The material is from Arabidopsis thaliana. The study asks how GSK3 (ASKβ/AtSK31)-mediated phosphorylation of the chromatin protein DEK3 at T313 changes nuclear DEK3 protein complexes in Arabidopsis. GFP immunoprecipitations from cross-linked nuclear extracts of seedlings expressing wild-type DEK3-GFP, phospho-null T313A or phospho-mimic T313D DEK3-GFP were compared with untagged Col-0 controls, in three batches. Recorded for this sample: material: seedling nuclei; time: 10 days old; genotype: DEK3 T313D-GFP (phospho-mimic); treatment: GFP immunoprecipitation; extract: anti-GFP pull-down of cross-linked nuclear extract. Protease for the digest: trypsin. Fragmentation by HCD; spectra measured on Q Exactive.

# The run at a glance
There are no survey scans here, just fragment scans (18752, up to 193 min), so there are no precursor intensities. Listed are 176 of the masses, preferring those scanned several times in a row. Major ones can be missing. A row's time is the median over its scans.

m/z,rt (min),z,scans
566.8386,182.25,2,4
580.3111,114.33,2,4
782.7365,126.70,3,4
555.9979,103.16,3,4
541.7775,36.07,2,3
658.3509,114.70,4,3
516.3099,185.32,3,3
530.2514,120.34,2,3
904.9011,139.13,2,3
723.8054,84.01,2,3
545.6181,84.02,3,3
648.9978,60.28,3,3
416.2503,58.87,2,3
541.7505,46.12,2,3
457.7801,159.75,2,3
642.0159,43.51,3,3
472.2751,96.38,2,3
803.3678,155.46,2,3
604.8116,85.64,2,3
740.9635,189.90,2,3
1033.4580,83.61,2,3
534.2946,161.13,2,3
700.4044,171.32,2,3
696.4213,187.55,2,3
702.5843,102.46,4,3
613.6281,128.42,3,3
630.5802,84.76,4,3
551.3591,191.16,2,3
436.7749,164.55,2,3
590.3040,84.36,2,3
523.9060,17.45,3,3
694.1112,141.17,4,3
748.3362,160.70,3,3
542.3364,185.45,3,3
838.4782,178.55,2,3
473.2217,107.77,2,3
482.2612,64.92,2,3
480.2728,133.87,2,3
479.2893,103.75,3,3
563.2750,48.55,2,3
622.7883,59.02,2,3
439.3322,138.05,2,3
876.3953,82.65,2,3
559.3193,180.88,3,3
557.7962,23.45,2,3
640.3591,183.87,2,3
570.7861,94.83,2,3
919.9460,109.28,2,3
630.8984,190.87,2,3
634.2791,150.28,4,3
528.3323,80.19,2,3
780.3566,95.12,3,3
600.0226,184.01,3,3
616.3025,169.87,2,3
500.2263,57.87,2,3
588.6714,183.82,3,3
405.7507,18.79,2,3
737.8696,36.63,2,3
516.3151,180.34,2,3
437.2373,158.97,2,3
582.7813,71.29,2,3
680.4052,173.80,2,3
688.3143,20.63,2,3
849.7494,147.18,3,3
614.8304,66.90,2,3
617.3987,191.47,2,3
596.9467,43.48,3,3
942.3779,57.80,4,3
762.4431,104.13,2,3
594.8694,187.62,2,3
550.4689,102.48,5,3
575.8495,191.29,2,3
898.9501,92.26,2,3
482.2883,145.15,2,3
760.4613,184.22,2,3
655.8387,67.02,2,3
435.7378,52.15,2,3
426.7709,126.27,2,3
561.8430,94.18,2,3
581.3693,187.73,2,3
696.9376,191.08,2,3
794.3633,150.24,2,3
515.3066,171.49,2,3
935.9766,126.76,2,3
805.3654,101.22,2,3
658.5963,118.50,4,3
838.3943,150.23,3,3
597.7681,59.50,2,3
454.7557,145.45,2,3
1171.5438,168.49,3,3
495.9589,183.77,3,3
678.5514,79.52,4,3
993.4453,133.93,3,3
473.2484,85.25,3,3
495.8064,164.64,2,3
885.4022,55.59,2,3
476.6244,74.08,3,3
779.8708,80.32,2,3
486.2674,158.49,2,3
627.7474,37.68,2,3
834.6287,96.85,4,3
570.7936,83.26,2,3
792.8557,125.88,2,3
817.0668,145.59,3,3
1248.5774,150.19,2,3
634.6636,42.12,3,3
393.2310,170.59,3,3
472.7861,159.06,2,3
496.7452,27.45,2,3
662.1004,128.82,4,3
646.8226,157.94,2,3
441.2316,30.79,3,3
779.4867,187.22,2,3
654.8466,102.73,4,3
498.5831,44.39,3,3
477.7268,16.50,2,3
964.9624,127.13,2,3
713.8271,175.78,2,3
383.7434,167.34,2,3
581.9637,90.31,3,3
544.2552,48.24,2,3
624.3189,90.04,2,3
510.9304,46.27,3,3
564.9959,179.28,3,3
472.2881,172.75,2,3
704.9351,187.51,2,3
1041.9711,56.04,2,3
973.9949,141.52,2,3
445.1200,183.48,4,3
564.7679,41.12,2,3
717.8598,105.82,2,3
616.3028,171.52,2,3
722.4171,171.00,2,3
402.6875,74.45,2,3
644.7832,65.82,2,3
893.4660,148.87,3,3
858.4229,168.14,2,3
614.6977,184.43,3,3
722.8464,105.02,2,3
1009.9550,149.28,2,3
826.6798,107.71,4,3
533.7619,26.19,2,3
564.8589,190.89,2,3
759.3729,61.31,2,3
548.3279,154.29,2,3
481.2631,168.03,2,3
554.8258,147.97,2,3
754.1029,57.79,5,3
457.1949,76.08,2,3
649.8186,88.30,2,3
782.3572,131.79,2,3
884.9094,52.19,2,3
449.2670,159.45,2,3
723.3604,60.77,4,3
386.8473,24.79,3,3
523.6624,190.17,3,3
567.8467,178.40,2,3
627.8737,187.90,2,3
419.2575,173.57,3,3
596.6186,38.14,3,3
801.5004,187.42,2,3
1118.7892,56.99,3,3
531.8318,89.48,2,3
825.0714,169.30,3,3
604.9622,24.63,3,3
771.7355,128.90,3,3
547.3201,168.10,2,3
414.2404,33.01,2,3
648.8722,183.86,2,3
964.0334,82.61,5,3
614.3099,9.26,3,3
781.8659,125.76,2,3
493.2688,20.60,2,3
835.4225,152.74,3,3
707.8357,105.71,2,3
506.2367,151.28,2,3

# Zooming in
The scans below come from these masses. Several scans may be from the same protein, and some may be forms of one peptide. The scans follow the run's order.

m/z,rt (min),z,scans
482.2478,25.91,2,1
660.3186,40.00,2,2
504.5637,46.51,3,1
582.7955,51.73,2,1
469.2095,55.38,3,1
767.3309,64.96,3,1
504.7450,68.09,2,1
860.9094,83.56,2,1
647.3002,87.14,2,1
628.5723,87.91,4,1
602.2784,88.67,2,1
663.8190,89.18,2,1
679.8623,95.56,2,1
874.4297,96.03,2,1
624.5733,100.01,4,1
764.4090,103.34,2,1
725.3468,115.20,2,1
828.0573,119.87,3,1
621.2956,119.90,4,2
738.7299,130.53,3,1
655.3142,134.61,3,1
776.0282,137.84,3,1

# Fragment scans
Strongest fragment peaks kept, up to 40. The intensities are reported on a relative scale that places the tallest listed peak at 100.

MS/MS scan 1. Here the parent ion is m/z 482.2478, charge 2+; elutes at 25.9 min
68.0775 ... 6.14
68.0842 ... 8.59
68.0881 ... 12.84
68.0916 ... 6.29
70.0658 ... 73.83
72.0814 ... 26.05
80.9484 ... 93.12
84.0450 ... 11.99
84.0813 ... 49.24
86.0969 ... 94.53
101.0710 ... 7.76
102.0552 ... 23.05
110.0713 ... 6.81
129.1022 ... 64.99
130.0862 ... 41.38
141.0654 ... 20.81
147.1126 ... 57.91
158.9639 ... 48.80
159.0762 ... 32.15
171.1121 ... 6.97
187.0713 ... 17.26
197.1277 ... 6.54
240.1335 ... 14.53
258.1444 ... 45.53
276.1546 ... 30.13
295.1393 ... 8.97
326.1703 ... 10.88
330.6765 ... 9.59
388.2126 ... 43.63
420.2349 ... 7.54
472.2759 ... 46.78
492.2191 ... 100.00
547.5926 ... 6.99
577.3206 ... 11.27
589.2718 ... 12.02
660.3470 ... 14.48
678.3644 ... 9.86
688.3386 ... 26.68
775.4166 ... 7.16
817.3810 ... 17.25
Ranking:
#1 GRYDPVEK - 0.95
From: Late embryogenesis abundant protein (LEA) family protein (AXX17_At5g42430, A0A178UQA5)
Matched peaks: 70.0658 [immonium P]; 72.0814 [immonium V]; 84.0450 [immonium E-H2O]; 84.0813 [immonium K-NH3]; 102.0552 [immonium E]; 129.1022 [y(1)-H2O]; 130.0862 [y(1)-NH3]; 147.1126 [y(1)]; 197.1277 [internal-PV]; 258.1444 [y(2)-H2O]; 276.1546 [y(2)]; 295.1393 [b(5)++]; 326.1703 [internal-PVE]; 472.2759 [y(4)]; 492.2191 [b(4)]; 589.2718 [b(5)]; 660.3470 [a(6)]; 688.3386 [b(6)]; 817.3810 [b(7)]

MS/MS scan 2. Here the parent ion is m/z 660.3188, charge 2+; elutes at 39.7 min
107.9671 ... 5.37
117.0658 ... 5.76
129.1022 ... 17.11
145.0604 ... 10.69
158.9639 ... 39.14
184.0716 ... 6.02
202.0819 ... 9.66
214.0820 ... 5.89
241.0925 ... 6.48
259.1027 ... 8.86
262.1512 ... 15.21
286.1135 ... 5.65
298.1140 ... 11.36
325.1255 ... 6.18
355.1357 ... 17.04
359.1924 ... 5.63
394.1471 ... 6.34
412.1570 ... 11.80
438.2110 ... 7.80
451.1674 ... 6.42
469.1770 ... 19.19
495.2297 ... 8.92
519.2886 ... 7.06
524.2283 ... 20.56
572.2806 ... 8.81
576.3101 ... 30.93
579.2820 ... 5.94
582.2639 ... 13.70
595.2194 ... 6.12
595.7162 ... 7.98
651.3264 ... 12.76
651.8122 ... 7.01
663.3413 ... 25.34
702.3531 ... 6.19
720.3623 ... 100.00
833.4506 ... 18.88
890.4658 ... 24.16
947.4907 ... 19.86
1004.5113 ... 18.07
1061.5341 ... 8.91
Ranking:
#1 NSGGGRRNSMQR - 0.90
From: Phototropin-1 (PHOT1, O48963)
Matched peaks: 184.0716 [b(2)-H2O]; 202.0819 [b(2)]; 241.0925 [b(3)-H2O]; 259.1027 [b(3)]; 298.1140 [b(4)-H2O]; 355.1357 [b(5)-H2O]; 947.4907 [y(7)]; 1004.5113 [y(8)]; 1061.5341 [y(9)]

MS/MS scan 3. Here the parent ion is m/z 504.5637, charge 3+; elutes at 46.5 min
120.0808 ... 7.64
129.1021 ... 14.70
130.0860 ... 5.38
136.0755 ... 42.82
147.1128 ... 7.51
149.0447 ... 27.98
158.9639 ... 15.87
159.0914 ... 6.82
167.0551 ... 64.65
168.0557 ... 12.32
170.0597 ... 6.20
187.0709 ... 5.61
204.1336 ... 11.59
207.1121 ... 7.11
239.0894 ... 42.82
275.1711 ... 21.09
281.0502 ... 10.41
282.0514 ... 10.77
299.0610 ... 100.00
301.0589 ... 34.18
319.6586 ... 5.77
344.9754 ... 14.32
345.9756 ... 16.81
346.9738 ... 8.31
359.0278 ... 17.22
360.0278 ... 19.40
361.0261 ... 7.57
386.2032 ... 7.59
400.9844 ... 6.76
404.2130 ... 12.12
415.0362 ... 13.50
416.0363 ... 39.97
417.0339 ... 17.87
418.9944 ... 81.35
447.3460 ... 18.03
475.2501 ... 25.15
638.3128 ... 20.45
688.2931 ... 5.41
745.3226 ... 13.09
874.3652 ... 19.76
Ranking:
#1 WREESGEYAEAGK - 0.99
From: Late embryogenesis abundant protein (LEA) family protein (AXX17_At5g42430, A0A178UQA5)
Matched peaks: 129.1021 [y(1)-H2O]; 130.0860 [y(1)-NH3]; 136.0755 [immonium Y]; 147.1128 [y(1)]; 159.0914 [immonium W]; 204.1336 [y(2)]; 275.1711 [y(3)]; 319.6586 [y(6)++]; 386.2032 [y(4)-H2O]; 404.2130 [y(4)]; 475.2501 [y(5)]; 638.3128 [y(6)]; 745.3226 [b(6)]; 874.3652 [b(7)]

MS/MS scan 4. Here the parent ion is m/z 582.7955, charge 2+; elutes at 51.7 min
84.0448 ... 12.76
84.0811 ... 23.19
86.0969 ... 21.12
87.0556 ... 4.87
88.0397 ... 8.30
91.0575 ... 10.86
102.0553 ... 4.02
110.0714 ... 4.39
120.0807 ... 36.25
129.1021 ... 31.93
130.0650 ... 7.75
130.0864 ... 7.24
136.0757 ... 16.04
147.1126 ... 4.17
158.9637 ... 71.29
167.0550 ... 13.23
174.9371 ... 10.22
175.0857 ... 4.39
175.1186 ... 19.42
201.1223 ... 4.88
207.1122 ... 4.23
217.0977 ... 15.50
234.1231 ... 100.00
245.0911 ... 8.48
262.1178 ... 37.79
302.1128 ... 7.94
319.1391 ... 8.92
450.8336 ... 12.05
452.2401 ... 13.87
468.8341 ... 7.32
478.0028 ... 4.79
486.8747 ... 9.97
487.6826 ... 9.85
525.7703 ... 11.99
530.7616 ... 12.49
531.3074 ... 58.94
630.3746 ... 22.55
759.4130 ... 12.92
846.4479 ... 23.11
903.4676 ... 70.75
Ranking:
#1 NFGSEVPMKR - 0.99
From: NADPH-dependent aldehyde reductase 1, chloroplastic (ChlADR1, Q9FZ42)
Matched peaks: 84.0448 [immonium E-H2O]; 84.0811 [immonium K-NH3]; 87.0556 [a(1)]; 102.0553 [immonium E]; 120.0807 [immonium F]; 175.1186 [y(1)]; 234.1231 [a(2)]; 245.0911 [b(2)-NH3]; 262.1178 [b(2)]; 302.1128 [b(3)-NH3]; 319.1391 [b(3)]; 452.2401 [y(8)++]; 525.7703 [y(9)++]; 531.3074 [y(4)]; 630.3746 [y(5)]; 759.4130 [y(6)]; 846.4479 [y(7)]; 903.4676 [y(8)]

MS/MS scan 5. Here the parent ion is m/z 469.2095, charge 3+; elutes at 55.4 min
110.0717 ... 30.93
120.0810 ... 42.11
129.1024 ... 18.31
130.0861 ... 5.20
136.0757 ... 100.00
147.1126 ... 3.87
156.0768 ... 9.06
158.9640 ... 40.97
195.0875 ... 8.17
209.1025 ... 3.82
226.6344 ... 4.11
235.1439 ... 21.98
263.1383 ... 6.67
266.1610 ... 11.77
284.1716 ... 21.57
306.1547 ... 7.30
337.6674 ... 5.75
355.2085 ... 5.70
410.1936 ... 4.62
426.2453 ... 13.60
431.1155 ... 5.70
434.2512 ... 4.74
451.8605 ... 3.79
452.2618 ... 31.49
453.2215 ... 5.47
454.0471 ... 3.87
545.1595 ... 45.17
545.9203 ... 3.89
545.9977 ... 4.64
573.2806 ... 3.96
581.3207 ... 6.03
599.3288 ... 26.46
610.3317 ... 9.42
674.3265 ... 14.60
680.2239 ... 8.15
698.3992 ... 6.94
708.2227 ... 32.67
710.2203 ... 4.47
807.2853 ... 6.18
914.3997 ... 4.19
Ranking:
#1 HGSC[+45.9877]NYVFPAHK - 0.90
From: Defensin-like protein 13 (PDF1.1, P30224) (or a close relative)
Matched peaks: 110.0717 [immonium H]; 120.0810 [immonium F]; 129.1024 [y(1)-H2O]; 130.0861 [y(1)-NH3]; 136.0757 [immonium Y]; 147.1126 [y(1)]; 195.0875 [b(2)]; 209.1025 [internal-AH]; 226.6344 [y(4)++]; 235.1439 [internal-YV-CO]; 263.1383 [internal-YV]; 266.1610 [y(2)-H2O]; 284.1716 [y(2)]; 306.1547 [internal-PAH]; 355.2085 [y(3)]; 431.1155 [b(4)]; 434.2512 [y(4)-H2O]; 452.2618 [y(4)]; 453.2215 [internal-FPAH]; 545.1595 [b(5)]; 599.3288 [y(5)]; 680.2239 [a(6)]; 698.3992 [y(6)]; 708.2227 [b(6)]; 807.2853 [b(7)]

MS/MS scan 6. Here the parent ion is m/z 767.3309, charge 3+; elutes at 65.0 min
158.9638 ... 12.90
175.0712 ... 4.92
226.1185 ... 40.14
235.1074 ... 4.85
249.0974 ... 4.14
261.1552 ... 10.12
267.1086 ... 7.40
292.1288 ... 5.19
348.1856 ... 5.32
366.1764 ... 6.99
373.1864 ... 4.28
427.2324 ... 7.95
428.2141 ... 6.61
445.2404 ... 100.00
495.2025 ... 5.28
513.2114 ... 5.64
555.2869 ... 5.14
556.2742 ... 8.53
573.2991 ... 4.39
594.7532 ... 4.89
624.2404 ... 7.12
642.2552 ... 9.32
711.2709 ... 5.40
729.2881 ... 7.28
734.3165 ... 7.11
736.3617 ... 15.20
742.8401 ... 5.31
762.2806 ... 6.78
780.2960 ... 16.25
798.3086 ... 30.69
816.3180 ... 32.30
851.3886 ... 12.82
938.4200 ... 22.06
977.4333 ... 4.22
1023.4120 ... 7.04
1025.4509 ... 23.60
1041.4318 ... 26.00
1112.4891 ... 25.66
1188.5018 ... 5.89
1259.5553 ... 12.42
Ranking:
#1 EHVM(+15.99)ESSPQFSSSDYQPSNK - 0.99
From: NADPH-dependent aldehyde reductase 1, chloroplastic (ChlADR1, Q9FZ42)
Matched peaks: 175.0712 [internal-SS]; 226.1185 [internal-PQ]; 235.1074 [internal-FS]; 249.0974 [b(2)-H2O]; 261.1552 [y(2)]; 267.1086 [b(2)]; 292.1288 [internal-YQ]; 348.1856 [y(3)]; 366.1764 [b(3)]; 373.1864 [internal-PQF]; 427.2324 [y(4)-H2O]; 428.2141 [y(4)-NH3]; 445.2404 [y(4)]; 495.2025 [b(4)-H2O]; 513.2114 [b(4)]; 555.2869 [y(5)-H2O]; 556.2742 [y(5)-NH3]; 573.2991 [y(5)]; 594.7532 [b(10)++]; 624.2404 [b(5)-H2O]; 642.2552 [b(5)]; 711.2709 [b(6)-H2O]; 729.2881 [b(6)]; 734.3165 [y(13)-NH3++]; 736.3617 [y(6)]; 742.8401 [y(13)++]; 798.3086 [b(7)-H2O]; 816.3180 [b(7)]; 851.3886 [y(7)]; 938.4200 [y(8)]; 977.4333 [b(9)-CH4SO]; 1023.4120 [b(9)-H2O]; 1025.4509 [y(9)]; 1041.4318 [b(9)]; 1112.4891 [y(10)]; 1188.5018 [b(10)]; 1259.5553 [y(11)]

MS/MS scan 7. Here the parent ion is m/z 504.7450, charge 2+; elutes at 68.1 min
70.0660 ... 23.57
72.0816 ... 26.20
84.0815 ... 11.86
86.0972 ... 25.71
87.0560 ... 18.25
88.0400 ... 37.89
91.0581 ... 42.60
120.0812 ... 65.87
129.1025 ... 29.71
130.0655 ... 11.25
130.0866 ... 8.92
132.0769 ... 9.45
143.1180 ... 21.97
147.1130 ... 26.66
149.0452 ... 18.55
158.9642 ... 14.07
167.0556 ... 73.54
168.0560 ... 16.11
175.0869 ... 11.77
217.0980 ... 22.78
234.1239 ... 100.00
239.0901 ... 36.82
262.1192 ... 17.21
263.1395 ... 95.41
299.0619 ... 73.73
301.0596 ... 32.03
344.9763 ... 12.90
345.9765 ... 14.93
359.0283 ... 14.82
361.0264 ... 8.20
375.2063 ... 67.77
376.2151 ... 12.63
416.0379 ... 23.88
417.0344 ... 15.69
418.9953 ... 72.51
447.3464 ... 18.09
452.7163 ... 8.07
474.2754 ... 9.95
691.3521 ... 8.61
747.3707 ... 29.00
Compared with scan 4, the neutral mass is about 156.10 Da lighter. Shared peaks include that scan's b(2). Shifted by that mass: scan 4's y(4) to 375.2063 (y(3) here), y(5) to 474.2754 (y(4) here), y(8) to 747.3707 (y(7) here).
Ranking:
#1 NFGSEVPMK - 0.98
From: NADPH-dependent aldehyde reductase 1, chloroplastic (ChlADR1, Q9FZ42)
Matched peaks: 70.0660 [immonium P]; 72.0816 [immonium V]; 84.0815 [immonium K-NH3]; 87.0560 [a(1)]; 120.0812 [immonium F]; 129.1025 [y(1)-H2O]; 130.0866 [y(1)-NH3]; 147.1130 [y(1)]; 234.1239 [a(2)]; 262.1192 [b(2)]; 375.2063 [y(3)]; 474.2754 [y(4)]; 747.3707 [y(7)]

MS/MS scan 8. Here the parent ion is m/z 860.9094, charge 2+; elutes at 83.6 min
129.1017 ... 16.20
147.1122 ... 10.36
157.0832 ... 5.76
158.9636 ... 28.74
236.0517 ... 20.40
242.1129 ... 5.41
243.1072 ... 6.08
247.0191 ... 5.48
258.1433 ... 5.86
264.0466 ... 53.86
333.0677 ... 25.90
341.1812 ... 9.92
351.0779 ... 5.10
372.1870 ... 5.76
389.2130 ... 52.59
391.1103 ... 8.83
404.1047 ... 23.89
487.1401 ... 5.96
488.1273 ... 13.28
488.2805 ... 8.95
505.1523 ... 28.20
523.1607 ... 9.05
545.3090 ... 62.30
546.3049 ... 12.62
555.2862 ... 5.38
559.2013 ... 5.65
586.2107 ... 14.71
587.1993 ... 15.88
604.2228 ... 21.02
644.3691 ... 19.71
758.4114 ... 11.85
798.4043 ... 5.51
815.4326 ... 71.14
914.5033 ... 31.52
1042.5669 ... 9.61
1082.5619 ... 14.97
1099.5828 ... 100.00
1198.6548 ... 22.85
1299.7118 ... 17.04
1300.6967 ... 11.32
Ranking:
#1 NC[+45.9877]SATVGQVGNVGVNQK - 0.90
From: Large ribosomal subunit protein uL2cz/uL2cy (rpl2-A, P56791)
Matched peaks: 129.1017 [y(1)-H2O]; 147.1122 [y(1)]; 236.0517 [a(2)]; 243.1072 [internal-NQ]; 247.0191 [b(2)-NH3]; 258.1433 [y(2)-NH3]; 264.0466 [b(2)]; 333.0677 [b(3)-H2O]; 351.0779 [b(3)]; 372.1870 [y(3)-NH3]; 389.2130 [y(3)]; 404.1047 [b(4)-H2O]; 488.2805 [y(4)]; 505.1523 [b(5)-H2O]; 523.1607 [b(5)]; 545.3090 [y(5)]; 604.2228 [b(6)-H2O]; 644.3691 [y(6)]; 758.4114 [y(7)]; 798.4043 [y(8)-NH3]; 815.4326 [y(8)]; 914.5033 [y(9)]; 1042.5669 [y(10)]; 1082.5619 [y(11)-NH3]; 1099.5828 [y(11)]; 1198.6548 [y(12)]; 1299.7118 [y(13)]

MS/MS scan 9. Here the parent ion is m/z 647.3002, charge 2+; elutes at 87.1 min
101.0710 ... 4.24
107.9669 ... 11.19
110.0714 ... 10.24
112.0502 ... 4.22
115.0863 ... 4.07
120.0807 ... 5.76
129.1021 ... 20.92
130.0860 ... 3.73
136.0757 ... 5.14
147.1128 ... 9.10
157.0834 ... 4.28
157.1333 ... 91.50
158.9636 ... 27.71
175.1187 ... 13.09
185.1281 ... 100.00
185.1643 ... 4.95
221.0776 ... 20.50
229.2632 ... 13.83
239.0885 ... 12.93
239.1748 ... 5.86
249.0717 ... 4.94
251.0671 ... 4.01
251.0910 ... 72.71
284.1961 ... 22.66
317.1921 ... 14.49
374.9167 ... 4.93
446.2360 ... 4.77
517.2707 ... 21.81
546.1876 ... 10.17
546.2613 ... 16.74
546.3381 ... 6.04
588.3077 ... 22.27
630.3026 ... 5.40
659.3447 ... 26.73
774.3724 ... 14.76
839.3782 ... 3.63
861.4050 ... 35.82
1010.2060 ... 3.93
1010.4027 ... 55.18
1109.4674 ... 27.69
Ranking:
#1 AIVC[+45.9877]SDAAAEAAR - 0.90
From: Protein ADP-ribosyltransferase PARP3 (PARP3, Q9FK91)
Matched peaks: 157.1333 [a(2)]; 175.1187 [y(1)]; 185.1281 [b(2)]; 221.0776 [internal-VC[+45.9877]-CO]; 249.0717 [internal-VC[+45.9877]]; 284.1961 [b(3)]; 317.1921 [y(3)]; 446.2360 [y(4)]; 517.2707 [y(5)]; 588.3077 [y(6)]; 659.3447 [y(7)]; 774.3724 [y(8)]; 861.4050 [y(9)]; 1010.4027 [y(10)]; 1109.4674 [y(11)]

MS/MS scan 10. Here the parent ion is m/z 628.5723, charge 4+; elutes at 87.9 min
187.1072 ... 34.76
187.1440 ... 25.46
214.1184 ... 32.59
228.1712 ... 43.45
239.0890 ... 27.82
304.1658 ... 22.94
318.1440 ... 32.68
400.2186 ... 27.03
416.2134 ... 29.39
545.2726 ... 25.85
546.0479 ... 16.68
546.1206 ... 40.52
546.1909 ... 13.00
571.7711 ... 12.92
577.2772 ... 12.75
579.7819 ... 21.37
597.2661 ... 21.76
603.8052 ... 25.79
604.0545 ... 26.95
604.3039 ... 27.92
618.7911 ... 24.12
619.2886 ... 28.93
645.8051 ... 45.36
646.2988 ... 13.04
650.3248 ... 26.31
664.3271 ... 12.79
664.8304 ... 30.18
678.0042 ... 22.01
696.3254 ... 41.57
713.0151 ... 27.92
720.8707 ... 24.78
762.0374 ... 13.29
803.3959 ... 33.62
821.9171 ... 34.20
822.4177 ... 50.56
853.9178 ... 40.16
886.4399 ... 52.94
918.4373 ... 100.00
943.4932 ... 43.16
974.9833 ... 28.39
Ranking:
#1 VKFSTIETTLTHSSPM(+15.99)SYGRPR - 0.90
From: 12S seed storage protein CRB (CRB, P15456)
Matched peaks: 228.1712 [b(2)]; 545.2726 [y(10)-CH4SO++]; 577.2772 [y(10)++]; 603.8052 [y(21)++++]; 604.0545 [y(21)++++ iso1]; 604.3039 [y(21)++++ iso2]; 645.8051 [y(11)++]; 650.3248 [y(17)+++]; 664.3271 [y(12)-CH4SO++]; 696.3254 [y(12)++]; 713.0151 [y(19)+++]; 762.0374 [y(20)+++]; 803.3959 [y(14)++]; 821.9171 [y(15)-CH4SO++]; 822.4177 [y(15)-CH4SO++ iso1]; 853.9178 [y(15)++]; 886.4399 [y(16)-CH4SO++]; 918.4373 [y(16)++]; 974.9833 [y(17)++]

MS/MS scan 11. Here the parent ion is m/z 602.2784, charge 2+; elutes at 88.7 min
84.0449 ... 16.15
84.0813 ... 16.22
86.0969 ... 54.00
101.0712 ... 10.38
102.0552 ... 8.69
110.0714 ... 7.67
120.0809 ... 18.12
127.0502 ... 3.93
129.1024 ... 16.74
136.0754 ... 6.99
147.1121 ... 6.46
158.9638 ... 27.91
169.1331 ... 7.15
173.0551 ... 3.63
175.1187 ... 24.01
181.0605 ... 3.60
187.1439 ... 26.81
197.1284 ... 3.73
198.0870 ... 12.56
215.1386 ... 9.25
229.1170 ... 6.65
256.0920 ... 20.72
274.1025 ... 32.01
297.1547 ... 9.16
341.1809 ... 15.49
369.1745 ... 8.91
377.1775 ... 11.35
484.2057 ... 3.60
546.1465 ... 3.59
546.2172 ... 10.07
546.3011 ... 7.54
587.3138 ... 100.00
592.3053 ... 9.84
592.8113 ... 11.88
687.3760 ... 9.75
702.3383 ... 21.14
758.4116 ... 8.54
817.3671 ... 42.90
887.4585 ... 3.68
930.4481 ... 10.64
Ranking:
#1 GDTLDDPLSDR - 0.99
From: Protein ADP-ribosyltransferase PARP3 (PARP3, Q9FK91)
Matched peaks: 86.0969 [immonium L/I]; 173.0551 [b(2)]; 175.1187 [y(1)]; 187.1439 [internal-TL-CO]; 197.1284 [internal-TL-H2O]; 215.1386 [internal-TL]; 229.1170 [internal-LD]; 256.0920 [b(3)-H2O]; 274.1025 [b(3)]; 369.1745 [b(4)-H2O]; 377.1775 [y(3)]; 484.2057 [b(5)-H2O]; 587.3138 [y(5)]; 702.3383 [y(6)]; 817.3671 [y(7)]; 930.4481 [y(8)]

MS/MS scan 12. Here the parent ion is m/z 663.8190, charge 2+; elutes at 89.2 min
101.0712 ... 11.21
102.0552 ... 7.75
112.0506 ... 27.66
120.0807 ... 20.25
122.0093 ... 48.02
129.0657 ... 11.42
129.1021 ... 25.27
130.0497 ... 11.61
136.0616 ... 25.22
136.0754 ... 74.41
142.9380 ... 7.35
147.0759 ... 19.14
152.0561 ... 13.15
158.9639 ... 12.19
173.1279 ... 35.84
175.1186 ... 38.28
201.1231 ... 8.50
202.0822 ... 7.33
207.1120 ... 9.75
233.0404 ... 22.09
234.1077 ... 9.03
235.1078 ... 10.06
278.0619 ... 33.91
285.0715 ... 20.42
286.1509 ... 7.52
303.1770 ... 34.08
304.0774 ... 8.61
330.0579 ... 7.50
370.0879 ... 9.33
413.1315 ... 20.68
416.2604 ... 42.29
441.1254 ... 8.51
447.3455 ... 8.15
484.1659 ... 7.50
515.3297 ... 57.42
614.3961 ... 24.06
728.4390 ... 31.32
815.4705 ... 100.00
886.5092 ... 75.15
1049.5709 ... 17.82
Ranking:
#1 AGC[+45.9877]YASNVVIQR - 0.90
From: Adenosine kinase 1 (ADK1, Q9SF85) (or a close relative)
Matched peaks: 101.0712 [a(2)]; 129.0657 [b(2)]; 136.0754 [immonium Y]; 175.1186 [y(1)]; 202.0822 [internal-SN]; 207.1120 [internal-YA-CO]; 235.1078 [internal-YA]; 278.0619 [b(3)]; 286.1509 [y(2)-NH3]; 303.1770 [y(2)]; 370.0879 [internal-GC[+45.9877]Y]; 413.1315 [a(4)]; 416.2604 [y(3)]; 441.1254 [b(4)]; 515.3297 [y(4)]; 614.3961 [y(5)]; 728.4390 [y(6)]; 815.4705 [y(7)]; 886.5092 [y(8)]; 1049.5709 [y(9)]

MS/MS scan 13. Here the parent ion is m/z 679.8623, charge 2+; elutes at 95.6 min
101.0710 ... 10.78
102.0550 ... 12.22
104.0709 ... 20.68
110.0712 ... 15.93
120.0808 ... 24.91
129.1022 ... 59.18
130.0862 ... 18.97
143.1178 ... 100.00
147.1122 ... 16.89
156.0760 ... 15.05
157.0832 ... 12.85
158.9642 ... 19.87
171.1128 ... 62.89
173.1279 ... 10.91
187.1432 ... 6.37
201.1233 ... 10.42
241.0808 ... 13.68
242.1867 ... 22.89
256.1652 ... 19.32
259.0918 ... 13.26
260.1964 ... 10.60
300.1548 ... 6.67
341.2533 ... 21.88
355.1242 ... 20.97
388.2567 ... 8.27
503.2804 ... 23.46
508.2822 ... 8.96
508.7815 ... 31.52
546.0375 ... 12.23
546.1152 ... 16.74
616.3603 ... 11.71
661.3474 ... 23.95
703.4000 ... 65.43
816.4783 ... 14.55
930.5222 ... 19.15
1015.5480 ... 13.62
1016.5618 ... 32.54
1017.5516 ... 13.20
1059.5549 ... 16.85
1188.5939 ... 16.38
Ranking:
#1 AVEENLSIDQIK - 0.99
From: Protein ADP-ribosyltransferase PARP3 (PARP3, Q9FK91)
Matched peaks: 101.0710 [immonium Q]; 102.0550 [immonium E]; 129.1022 [y(1)-H2O]; 130.0862 [y(1)-NH3]; 143.1178 [a(2)]; 147.1122 [y(1)]; 171.1128 [b(2)]; 173.1279 [internal-LS-CO]; 201.1233 [internal-LS]; 241.0808 [internal-EE-H2O]; 242.1867 [y(2)-H2O]; 259.0918 [internal-EE]; 260.1964 [y(2)]; 300.1548 [b(3)]; 388.2567 [y(3)]; 503.2804 [y(4)]; 616.3603 [y(5)]; 703.4000 [y(6)]; 816.4783 [y(7)]; 930.5222 [y(8)]; 1059.5549 [y(9)]; 1188.5939 [y(10)]

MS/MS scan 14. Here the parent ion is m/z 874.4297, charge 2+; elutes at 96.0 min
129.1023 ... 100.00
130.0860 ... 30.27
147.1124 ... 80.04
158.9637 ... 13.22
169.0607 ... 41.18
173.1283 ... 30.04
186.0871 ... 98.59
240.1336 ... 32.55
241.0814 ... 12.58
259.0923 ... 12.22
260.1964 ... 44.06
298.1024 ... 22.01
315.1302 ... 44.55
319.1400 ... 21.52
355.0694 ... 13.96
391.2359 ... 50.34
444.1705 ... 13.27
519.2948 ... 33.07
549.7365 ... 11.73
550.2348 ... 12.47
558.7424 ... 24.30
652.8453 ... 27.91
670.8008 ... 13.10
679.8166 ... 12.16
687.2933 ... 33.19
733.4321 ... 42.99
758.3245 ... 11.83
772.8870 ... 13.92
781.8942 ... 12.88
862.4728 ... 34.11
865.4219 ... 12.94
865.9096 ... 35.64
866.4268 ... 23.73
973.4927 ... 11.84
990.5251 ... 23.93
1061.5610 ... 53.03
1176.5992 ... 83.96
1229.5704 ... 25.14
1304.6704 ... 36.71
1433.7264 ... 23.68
Ranking:
#1 GQEEKDAQETLQMLK - 0.99
From: NADPH-dependent aldehyde reductase 1, chloroplastic (ChlADR1, Q9FZ42)
Matched peaks: 129.1023 [y(1)-H2O]; 130.0860 [y(1)-NH3]; 147.1124 [y(1)]; 169.0607 [b(2)-NH3]; 186.0871 [b(2)]; 241.0814 [internal-EE-H2O]; 259.0923 [internal-EE]; 260.1964 [y(2)]; 298.1024 [b(3)-NH3]; 315.1302 [b(3)]; 391.2359 [y(3)]; 444.1705 [b(4)]; 519.2948 [y(4)]; 549.7365 [b(10)-H2O++]; 550.2348 [b(10)-NH3++]; 558.7424 [b(10)++]; 652.8453 [y(11)++]; 670.8008 [b(12)-NH3++]; 687.2933 [b(6)]; 733.4321 [y(6)]; 758.3245 [b(7)]; 772.8870 [y(13)-H2O++]; 781.8942 [y(13)++]; 862.4728 [y(7)]; 865.4219 [p-H2O++]; 865.9096 [p-NH3++]; 973.4927 [y(8)-NH3]; 990.5251 [y(8)]; 1061.5610 [y(9)]; 1176.5992 [y(10)]; 1229.5704 [b(11)]; 1304.6704 [y(11)]; 1433.7264 [y(12)]

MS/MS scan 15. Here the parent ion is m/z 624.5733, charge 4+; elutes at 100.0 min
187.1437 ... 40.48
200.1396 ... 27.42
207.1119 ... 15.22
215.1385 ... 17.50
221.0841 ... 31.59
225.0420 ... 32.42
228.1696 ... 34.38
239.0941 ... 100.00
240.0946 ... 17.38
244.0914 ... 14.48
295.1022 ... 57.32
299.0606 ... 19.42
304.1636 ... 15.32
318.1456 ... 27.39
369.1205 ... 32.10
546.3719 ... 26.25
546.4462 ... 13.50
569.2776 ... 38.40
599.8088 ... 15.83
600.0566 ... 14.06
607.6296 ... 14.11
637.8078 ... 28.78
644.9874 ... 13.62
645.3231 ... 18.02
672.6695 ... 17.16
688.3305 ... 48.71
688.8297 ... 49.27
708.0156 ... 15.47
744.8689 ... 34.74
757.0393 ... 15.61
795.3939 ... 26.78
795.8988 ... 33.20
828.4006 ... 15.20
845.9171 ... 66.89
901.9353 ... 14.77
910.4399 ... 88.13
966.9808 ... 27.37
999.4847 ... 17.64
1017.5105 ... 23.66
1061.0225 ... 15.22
Relative to scan 10, the neutral mass is about 16.00 Da lighter. Recurring here: that scan's b(2). Shifted by that mass, divided by the ion's charge: scan 10's y(10)++ to 569.2776, y(11)++ to 637.8078, y(12)++ to 688.3305, y(14)++ to 795.3939, y(15)++ to 845.9171.
Ranking:
#1 VKFSTIETTLTHSSPMSYGRPR - 0.99
From: 12S seed storage protein CRB (CRB, P15456)
Matched peaks: 228.1696 [b(2)]; 569.2776 [y(10)++]; 599.8088 [y(21)++++]; 600.0566 [y(21)++++ iso1]; 637.8078 [y(11)++]; 644.9874 [y(17)+++]; 645.3231 [y(17)+++ iso1]; 688.3305 [y(12)++]; 688.8297 [y(12)++ iso1]; 744.8689 [y(13)++]; 795.3939 [y(14)++]; 795.8988 [y(14)++ iso1]; 845.9171 [y(15)++]; 901.9353 [y(16)-NH3++]; 910.4399 [y(16)++]; 966.9808 [y(17)++]; 1017.5105 [y(18)++]; 1061.0225 [y(19)++]

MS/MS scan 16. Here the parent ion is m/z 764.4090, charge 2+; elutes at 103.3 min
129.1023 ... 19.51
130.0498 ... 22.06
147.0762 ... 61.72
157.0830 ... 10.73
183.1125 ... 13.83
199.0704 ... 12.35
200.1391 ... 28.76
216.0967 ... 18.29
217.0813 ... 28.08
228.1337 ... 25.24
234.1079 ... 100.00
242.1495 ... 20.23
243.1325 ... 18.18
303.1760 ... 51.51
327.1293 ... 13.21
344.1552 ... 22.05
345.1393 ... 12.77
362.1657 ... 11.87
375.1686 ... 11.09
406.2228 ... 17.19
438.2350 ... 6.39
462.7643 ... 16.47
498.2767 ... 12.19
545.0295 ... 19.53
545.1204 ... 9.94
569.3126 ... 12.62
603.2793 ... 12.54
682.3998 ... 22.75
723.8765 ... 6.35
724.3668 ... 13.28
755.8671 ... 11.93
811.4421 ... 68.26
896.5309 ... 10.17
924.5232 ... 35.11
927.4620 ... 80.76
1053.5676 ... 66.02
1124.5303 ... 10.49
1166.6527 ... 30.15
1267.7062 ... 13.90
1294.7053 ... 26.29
Ranking:
#1 RNVQALEIELQSQ - 0.99
Matched peaks: 130.0498 [y(1)-NH3]; 147.0762 [y(1)]; 200.1391 [internal-VQ-CO]; 216.0967 [y(2)-H2O]; 217.0813 [y(2)-NH3]; 228.1337 [internal-VQ]; 234.1079 [y(2)]; 242.1495 [internal-LQ]; 243.1325 [internal-LE]; 344.1552 [y(3)-H2O]; 345.1393 [y(3)-NH3]; 362.1657 [y(3)]; 406.2228 [b(7)++]; 462.7643 [b(8)++]; 498.2767 [b(4)]; 569.3126 [b(5)]; 682.3998 [b(6)]; 811.4421 [b(7)]; 896.5309 [a(8)]; 924.5232 [b(8)]; 1053.5676 [b(9)]; 1166.6527 [b(10)]; 1294.7053 [b(11)]

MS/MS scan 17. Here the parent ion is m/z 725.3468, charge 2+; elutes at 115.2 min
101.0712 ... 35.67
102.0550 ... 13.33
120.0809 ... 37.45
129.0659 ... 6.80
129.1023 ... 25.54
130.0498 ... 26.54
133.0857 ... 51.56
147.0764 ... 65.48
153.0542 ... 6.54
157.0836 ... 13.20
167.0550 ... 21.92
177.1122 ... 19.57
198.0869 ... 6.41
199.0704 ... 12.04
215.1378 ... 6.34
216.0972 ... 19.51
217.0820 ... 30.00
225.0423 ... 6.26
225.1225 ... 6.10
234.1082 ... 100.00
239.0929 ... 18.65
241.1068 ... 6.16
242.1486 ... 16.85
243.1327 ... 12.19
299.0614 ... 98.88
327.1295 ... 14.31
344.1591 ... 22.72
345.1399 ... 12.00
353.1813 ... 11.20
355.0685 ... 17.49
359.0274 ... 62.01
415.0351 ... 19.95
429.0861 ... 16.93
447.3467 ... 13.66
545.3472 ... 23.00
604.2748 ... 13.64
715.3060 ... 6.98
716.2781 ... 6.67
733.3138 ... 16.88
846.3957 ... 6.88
Ranking:
#1 TM(+15.99)QNLEIELQSQ - 0.90
Matched peaks: 101.0712 [immonium Q]; 102.0550 [immonium E]; 129.0659 [y(1)-H2O]; 130.0498 [y(1)-NH3]; 147.0764 [y(1)]; 216.0972 [y(2)-H2O]; 217.0820 [y(2)-NH3]; 234.1082 [y(2)]; 344.1591 [y(3)-H2O]; 345.1399 [y(3)-NH3]; 604.2748 [b(5)]; 715.3060 [b(6)-H2O]; 733.3138 [b(6)]; 846.3957 [b(7)]

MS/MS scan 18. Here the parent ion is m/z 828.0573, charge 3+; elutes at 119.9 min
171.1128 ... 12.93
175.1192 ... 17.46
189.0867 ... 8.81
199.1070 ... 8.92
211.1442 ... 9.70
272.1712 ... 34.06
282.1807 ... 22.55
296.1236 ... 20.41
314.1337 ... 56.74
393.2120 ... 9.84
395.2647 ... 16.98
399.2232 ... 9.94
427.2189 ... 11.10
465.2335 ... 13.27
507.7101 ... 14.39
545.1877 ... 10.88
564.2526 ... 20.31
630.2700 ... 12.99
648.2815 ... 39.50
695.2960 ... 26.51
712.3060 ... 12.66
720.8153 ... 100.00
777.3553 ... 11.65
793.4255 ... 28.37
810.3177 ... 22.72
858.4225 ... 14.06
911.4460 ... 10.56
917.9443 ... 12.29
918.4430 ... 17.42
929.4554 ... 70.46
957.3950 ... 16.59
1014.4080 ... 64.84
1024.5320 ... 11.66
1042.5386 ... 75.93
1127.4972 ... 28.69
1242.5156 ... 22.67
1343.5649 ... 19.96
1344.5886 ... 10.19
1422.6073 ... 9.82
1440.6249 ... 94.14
Ranking:
#1 TSDSKEPIAIPTDLGFDENC[+45.9877]KR - 0.90
From: NADPH-dependent aldehyde reductase 1, chloroplastic (ChlADR1, Q9FZ42)
Matched peaks: 171.1128 [internal-LG]; 175.1192 [y(1)]; 189.0867 [b(2)]; 199.1070 [internal-PT]; 211.1442 [internal-PI]; 282.1807 [internal-PIA]; 296.1236 [internal-PTD-H2O]; 314.1337 [internal-PTD]; 395.2647 [internal-PIAI]; 427.2189 [internal-IPTD]; 465.2335 [b(9)++]; 507.7101 [y(8)++]; 564.2526 [y(9)++]; 630.2700 [b(6)-H2O]; 648.2815 [b(6)]; 695.2960 [y(5)]; 712.3060 [y(12)-NH3++]; 720.8153 [y(12)++]; 777.3553 [y(13)++]; 810.3177 [y(6)]; 858.4225 [b(8)]; 911.4460 [b(9)-H2O]; 917.9443 [y(16)++]; 918.4430 [y(16)++ iso1]; 929.4554 [b(9)]; 957.3950 [y(7)]; 1014.4080 [y(8)]; 1024.5320 [b(10)-H2O]; 1042.5386 [b(10)]; 1127.4972 [y(9)]; 1242.5156 [y(10)]; 1343.5649 [y(11)]; 1422.6073 [y(12)-H2O]; 1440.6249 [y(12)]

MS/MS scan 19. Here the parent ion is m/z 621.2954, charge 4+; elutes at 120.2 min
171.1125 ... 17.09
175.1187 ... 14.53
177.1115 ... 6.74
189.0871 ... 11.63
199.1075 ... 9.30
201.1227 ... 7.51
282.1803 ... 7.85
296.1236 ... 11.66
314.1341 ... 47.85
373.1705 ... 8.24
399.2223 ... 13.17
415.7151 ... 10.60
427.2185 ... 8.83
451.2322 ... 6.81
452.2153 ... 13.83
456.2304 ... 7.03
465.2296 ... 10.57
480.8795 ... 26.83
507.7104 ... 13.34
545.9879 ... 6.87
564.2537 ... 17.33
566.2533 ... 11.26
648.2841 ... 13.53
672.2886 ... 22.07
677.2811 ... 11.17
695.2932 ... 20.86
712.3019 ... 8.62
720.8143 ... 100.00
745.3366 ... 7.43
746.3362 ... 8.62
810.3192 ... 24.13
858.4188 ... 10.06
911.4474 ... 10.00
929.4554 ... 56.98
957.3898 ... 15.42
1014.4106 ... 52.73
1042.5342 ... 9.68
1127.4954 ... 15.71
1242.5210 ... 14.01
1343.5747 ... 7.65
Same neutral mass as scan 18, in a different charge state and at about the same time. Shared peaks include scan 18's y(7), y(8), y(8)++, y(9), y(9)++, y(10), y(11) and y(12)++.
Ranking:
#1 TSDSKEPIAIPTDLGFDENC[+45.9877]KR - 0.90
From: NADPH-dependent aldehyde reductase 1, chloroplastic (ChlADR1, Q9FZ42)
Matched peaks: 171.1125 [internal-LG]; 175.1187 [y(1)]; 189.0871 [b(2)]; 199.1075 [internal-PT]; 282.1803 [internal-PIA]; 296.1236 [internal-PTD-H2O]; 314.1341 [internal-PTD]; 373.1705 [b(7)++]; 427.2185 [internal-IPTD]; 452.2153 [y(3)]; 456.2304 [b(9)-H2O++]; 465.2296 [b(9)++]; 480.8795 [y(12)+++]; 507.7104 [y(8)++]; 564.2537 [y(9)++]; 566.2533 [y(4)]; 648.2841 [b(6)]; 672.2886 [y(11)++]; 677.2811 [y(5)-H2O]; 695.2932 [y(5)]; 712.3019 [y(12)-NH3++]; 720.8143 [y(12)++]; 745.3366 [b(7)]; 810.3192 [y(6)]; 858.4188 [b(8)]; 911.4474 [b(9)-H2O]; 929.4554 [b(9)]; 957.3898 [y(7)]; 1014.4106 [y(8)]; 1042.5342 [b(10)]; 1127.4954 [y(9)]; 1242.5210 [y(10)]; 1343.5747 [y(11)]

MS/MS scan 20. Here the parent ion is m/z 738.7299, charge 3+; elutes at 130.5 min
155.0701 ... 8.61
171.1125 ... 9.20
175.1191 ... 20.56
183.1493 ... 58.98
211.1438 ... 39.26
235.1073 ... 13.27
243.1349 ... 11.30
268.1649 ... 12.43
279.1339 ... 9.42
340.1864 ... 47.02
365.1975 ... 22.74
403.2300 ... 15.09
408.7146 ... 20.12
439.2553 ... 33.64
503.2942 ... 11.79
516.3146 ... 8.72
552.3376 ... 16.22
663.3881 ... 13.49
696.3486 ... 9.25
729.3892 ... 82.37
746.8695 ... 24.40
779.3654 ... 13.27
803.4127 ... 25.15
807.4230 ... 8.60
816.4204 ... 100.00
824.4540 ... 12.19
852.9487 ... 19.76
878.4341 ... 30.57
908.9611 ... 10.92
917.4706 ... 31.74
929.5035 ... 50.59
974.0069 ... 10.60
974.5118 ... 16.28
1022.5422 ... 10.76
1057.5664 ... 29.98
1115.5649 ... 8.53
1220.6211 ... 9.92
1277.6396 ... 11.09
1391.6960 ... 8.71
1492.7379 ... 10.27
Ranking:
#1 GLPLEVITNGYQISPEEAKR - 0.99
From: 12S seed storage protein CRB (CRB, P15456)
Matched peaks: 171.1125 [b(2)]; 175.1191 [y(1)]; 183.1493 [internal-LP-CO]; 211.1438 [internal-LP]; 243.1349 [internal-LE]; 268.1649 [b(3)]; 340.1864 [internal-PLE]; 365.1975 [y(6)++]; 408.7146 [y(7)++]; 439.2553 [internal-PLEV]; 503.2942 [y(4)]; 552.3376 [internal-PLEVI]; 696.3486 [y(12)++]; 729.3892 [y(6)]; 746.8695 [y(13)++]; 803.4127 [y(14)++]; 816.4204 [y(7)]; 852.9487 [y(15)++]; 908.9611 [y(16)-NH3++]; 917.4706 [y(16)++]; 929.5035 [y(8)]; 974.0069 [y(17)++]; 974.5118 [y(17)++ iso1]; 1022.5422 [y(18)++]; 1057.5664 [y(9)]; 1220.6211 [y(10)]; 1277.6396 [y(11)]; 1391.6960 [y(12)]; 1492.7379 [y(13)]

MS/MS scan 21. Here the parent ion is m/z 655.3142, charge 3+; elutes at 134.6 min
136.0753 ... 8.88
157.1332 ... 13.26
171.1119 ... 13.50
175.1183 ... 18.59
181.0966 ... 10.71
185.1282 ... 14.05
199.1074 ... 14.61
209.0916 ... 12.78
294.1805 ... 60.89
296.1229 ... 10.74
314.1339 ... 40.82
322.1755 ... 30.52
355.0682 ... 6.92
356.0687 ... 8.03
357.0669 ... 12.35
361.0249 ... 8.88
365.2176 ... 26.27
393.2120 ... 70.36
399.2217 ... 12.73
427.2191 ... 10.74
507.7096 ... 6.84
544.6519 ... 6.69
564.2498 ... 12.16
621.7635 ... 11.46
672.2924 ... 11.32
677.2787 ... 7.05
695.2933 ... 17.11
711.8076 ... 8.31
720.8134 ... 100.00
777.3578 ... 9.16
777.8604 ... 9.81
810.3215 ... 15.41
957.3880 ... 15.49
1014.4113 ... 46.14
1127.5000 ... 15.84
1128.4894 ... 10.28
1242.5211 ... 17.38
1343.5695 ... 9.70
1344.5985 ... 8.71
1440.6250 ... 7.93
Compared with scan 18, the neutral mass is about 518.23 Da lighter. The peaks in common include that scan's y(8)++, y(9), y(9)++, y(10), y(11), y(12), y(12)++ and y(13)++.
Ranking:
#1 EPIAIPTDLGFDENC[+45.9877]KR - 0.90
From: NADPH-dependent aldehyde reductase 1, chloroplastic (ChlADR1, Q9FZ42)
Matched peaks: 157.1332 [internal-IA-CO]; 171.1119 [internal-LG]; 175.1183 [y(1)]; 185.1282 [internal-IA]; 199.1074 [a(2)]; 209.0916 [b(2)-H2O]; 296.1229 [internal-PTD-H2O]; 314.1339 [internal-PTD]; 322.1755 [b(3)-H2O]; 393.2120 [b(4)-H2O]; 427.2191 [internal-IPTD]; 507.7096 [y(8)++]; 564.2498 [y(9)++]; 621.7635 [y(10)++]; 672.2924 [y(11)++]; 677.2787 [y(5)-H2O]; 695.2933 [y(5)]; 711.8076 [y(12)-H2O++]; 720.8134 [y(12)++]; 777.3578 [y(13)++]; 777.8604 [y(13)++ iso1]; 810.3215 [y(6)]; 957.3880 [y(7)]; 1014.4113 [y(8)]; 1127.5000 [y(9)]; 1242.5211 [y(10)]; 1343.5695 [y(11)]; 1440.6250 [y(12)]

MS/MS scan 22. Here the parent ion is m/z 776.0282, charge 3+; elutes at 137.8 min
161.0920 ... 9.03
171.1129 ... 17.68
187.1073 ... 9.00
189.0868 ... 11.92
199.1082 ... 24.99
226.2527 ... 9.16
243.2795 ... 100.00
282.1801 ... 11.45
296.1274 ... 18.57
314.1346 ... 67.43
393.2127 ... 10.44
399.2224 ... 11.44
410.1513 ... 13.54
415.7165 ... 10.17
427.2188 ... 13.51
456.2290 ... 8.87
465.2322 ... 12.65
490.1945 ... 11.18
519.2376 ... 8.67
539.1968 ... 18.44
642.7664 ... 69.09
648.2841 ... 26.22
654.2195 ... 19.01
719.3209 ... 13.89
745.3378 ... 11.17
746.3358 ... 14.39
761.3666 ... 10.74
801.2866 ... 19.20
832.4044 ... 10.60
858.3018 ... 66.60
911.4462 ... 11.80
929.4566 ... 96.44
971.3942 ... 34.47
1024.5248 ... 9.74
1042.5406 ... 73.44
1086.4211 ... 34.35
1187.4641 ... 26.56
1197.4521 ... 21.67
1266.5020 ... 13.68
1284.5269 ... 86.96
Against scan 18, the neutral mass is about 156.09 Da lighter. Recurring here: scan 18's b(2), b(6), b(9), b(9)++ and b(10). Moved by the same mass: that scan's y(5) to 539.1968 (y(4) here), y(6) to 654.2195 (y(5) here), y(8) to 858.3018 (y(7) here), y(9) to 971.3942 (y(8) here), y(10) to 1086.4211 (y(9) here).
Ranking:
#1 TSDSKEPIAIPTDLGFDENC[+45.9877]K - 0.90
From: NADPH-dependent aldehyde reductase 1, chloroplastic (ChlADR1, Q9FZ42)
Matched peaks: 161.0920 [a(2)]; 171.1129 [internal-LG]; 189.0868 [b(2)]; 199.1082 [internal-PT]; 282.1801 [internal-PIA]; 314.1346 [internal-PTD]; 410.1513 [y(3)]; 427.2188 [internal-IPTD]; 456.2290 [b(9)-H2O++]; 465.2322 [b(9)++]; 519.2376 [b(5)]; 539.1968 [y(4)]; 642.7664 [y(11)++]; 648.2841 [b(6)]; 654.2195 [y(5)]; 745.3378 [b(7)]; 801.2866 [y(6)]; 858.3018 [y(7)]; 911.4462 [b(9)-H2O]; 929.4566 [b(9)]; 971.3942 [y(8)]; 1024.5248 [b(10)-H2O]; 1042.5406 [b(10)]; 1086.4211 [y(9)]; 1187.4641 [y(10)]; 1266.5020 [y(11)-H2O]; 1284.5269 [y(11)]

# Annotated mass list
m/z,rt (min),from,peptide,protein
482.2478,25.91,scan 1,GRYDPVEK,Late embryogenesis abundant protein (LEA) family protein (A0A178UQA5)
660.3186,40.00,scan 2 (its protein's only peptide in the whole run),NSGGGRRNSMQR,PHOT1 (rests on one peptide)
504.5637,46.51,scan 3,WREESGEYAEAGK,Late embryogenesis abundant protein (LEA) family protein (A0A178UQA5)
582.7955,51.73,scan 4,NFGSEVPMKR,ChlADR1
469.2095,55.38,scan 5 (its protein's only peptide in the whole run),HGSC[+45.9877]NYVFPAHK,PDF1.1 (or a close relative) (rests on one peptide)
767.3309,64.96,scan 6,EHVM(+15.99)ESSPQFSSSDYQPSNK,ChlADR1
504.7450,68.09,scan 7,NFGSEVPMK,ChlADR1
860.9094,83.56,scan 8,NC[+45.9877]SATVGQVGNVGVNQK,rpl2-A
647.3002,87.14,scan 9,AIVC[+45.9877]SDAAAEAAR,PARP3
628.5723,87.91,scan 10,VKFSTIETTLTHSSPM(+15.99)SYGRPR,CRB
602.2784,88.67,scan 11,GDTLDDPLSDR,PARP3
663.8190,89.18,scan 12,AGC[+45.9877]YASNVVIQR,ADK1 (or a close relative)
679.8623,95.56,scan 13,AVEENLSIDQIK,PARP3
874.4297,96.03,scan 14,GQEEKDAQETLQMLK,ChlADR1
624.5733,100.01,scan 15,VKFSTIETTLTHSSPMSYGRPR,CRB
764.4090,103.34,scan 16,RNVQALEIELQSQ,-
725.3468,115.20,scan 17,TM(+15.99)QNLEIELQSQ,-
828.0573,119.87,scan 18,TSDSKEPIAIPTDLGFDENC[+45.9877]KR,ChlADR1
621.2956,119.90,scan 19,TSDSKEPIAIPTDLGFDENC[+45.9877]KR,ChlADR1
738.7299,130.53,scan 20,GLPLEVITNGYQISPEEAKR,CRB
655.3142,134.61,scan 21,EPIAIPTDLGFDENC[+45.9877]KR,ChlADR1
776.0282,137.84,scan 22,TSDSKEPIAIPTDLGFDENC[+45.9877]K,ChlADR1

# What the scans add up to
- Scans 1 and 3: 2 peptides of Late embryogenesis abundant protein (LEA) family protein (AXX17_At5g42430, A0A178UQA5). These scans cover residues 49-56 and 71-83 of its 342 residues.
- Scans 4, 6, 7, 14, 18, 19, 21 and 22: 7 peptides of NADPH-dependent aldehyde reductase 1, chloroplastic (ChlADR1, Q9FZ42). These scans cover residues 15-34, 71-85, 89-110 and 241-250 of its 288 residues.
- Scans 9, 11 and 13: 3 peptides of Protein ADP-ribosyltransferase PARP3 (PARP3, Q9FK91). These scans cover residues 66-77, 572-582 and 685-697 of its 814 residues.
- Scans 10, 15 and 20: 2 peptides of 12S seed storage protein CRB (CRB, P15456). These scans cover residues 413-454 of its 455 residues.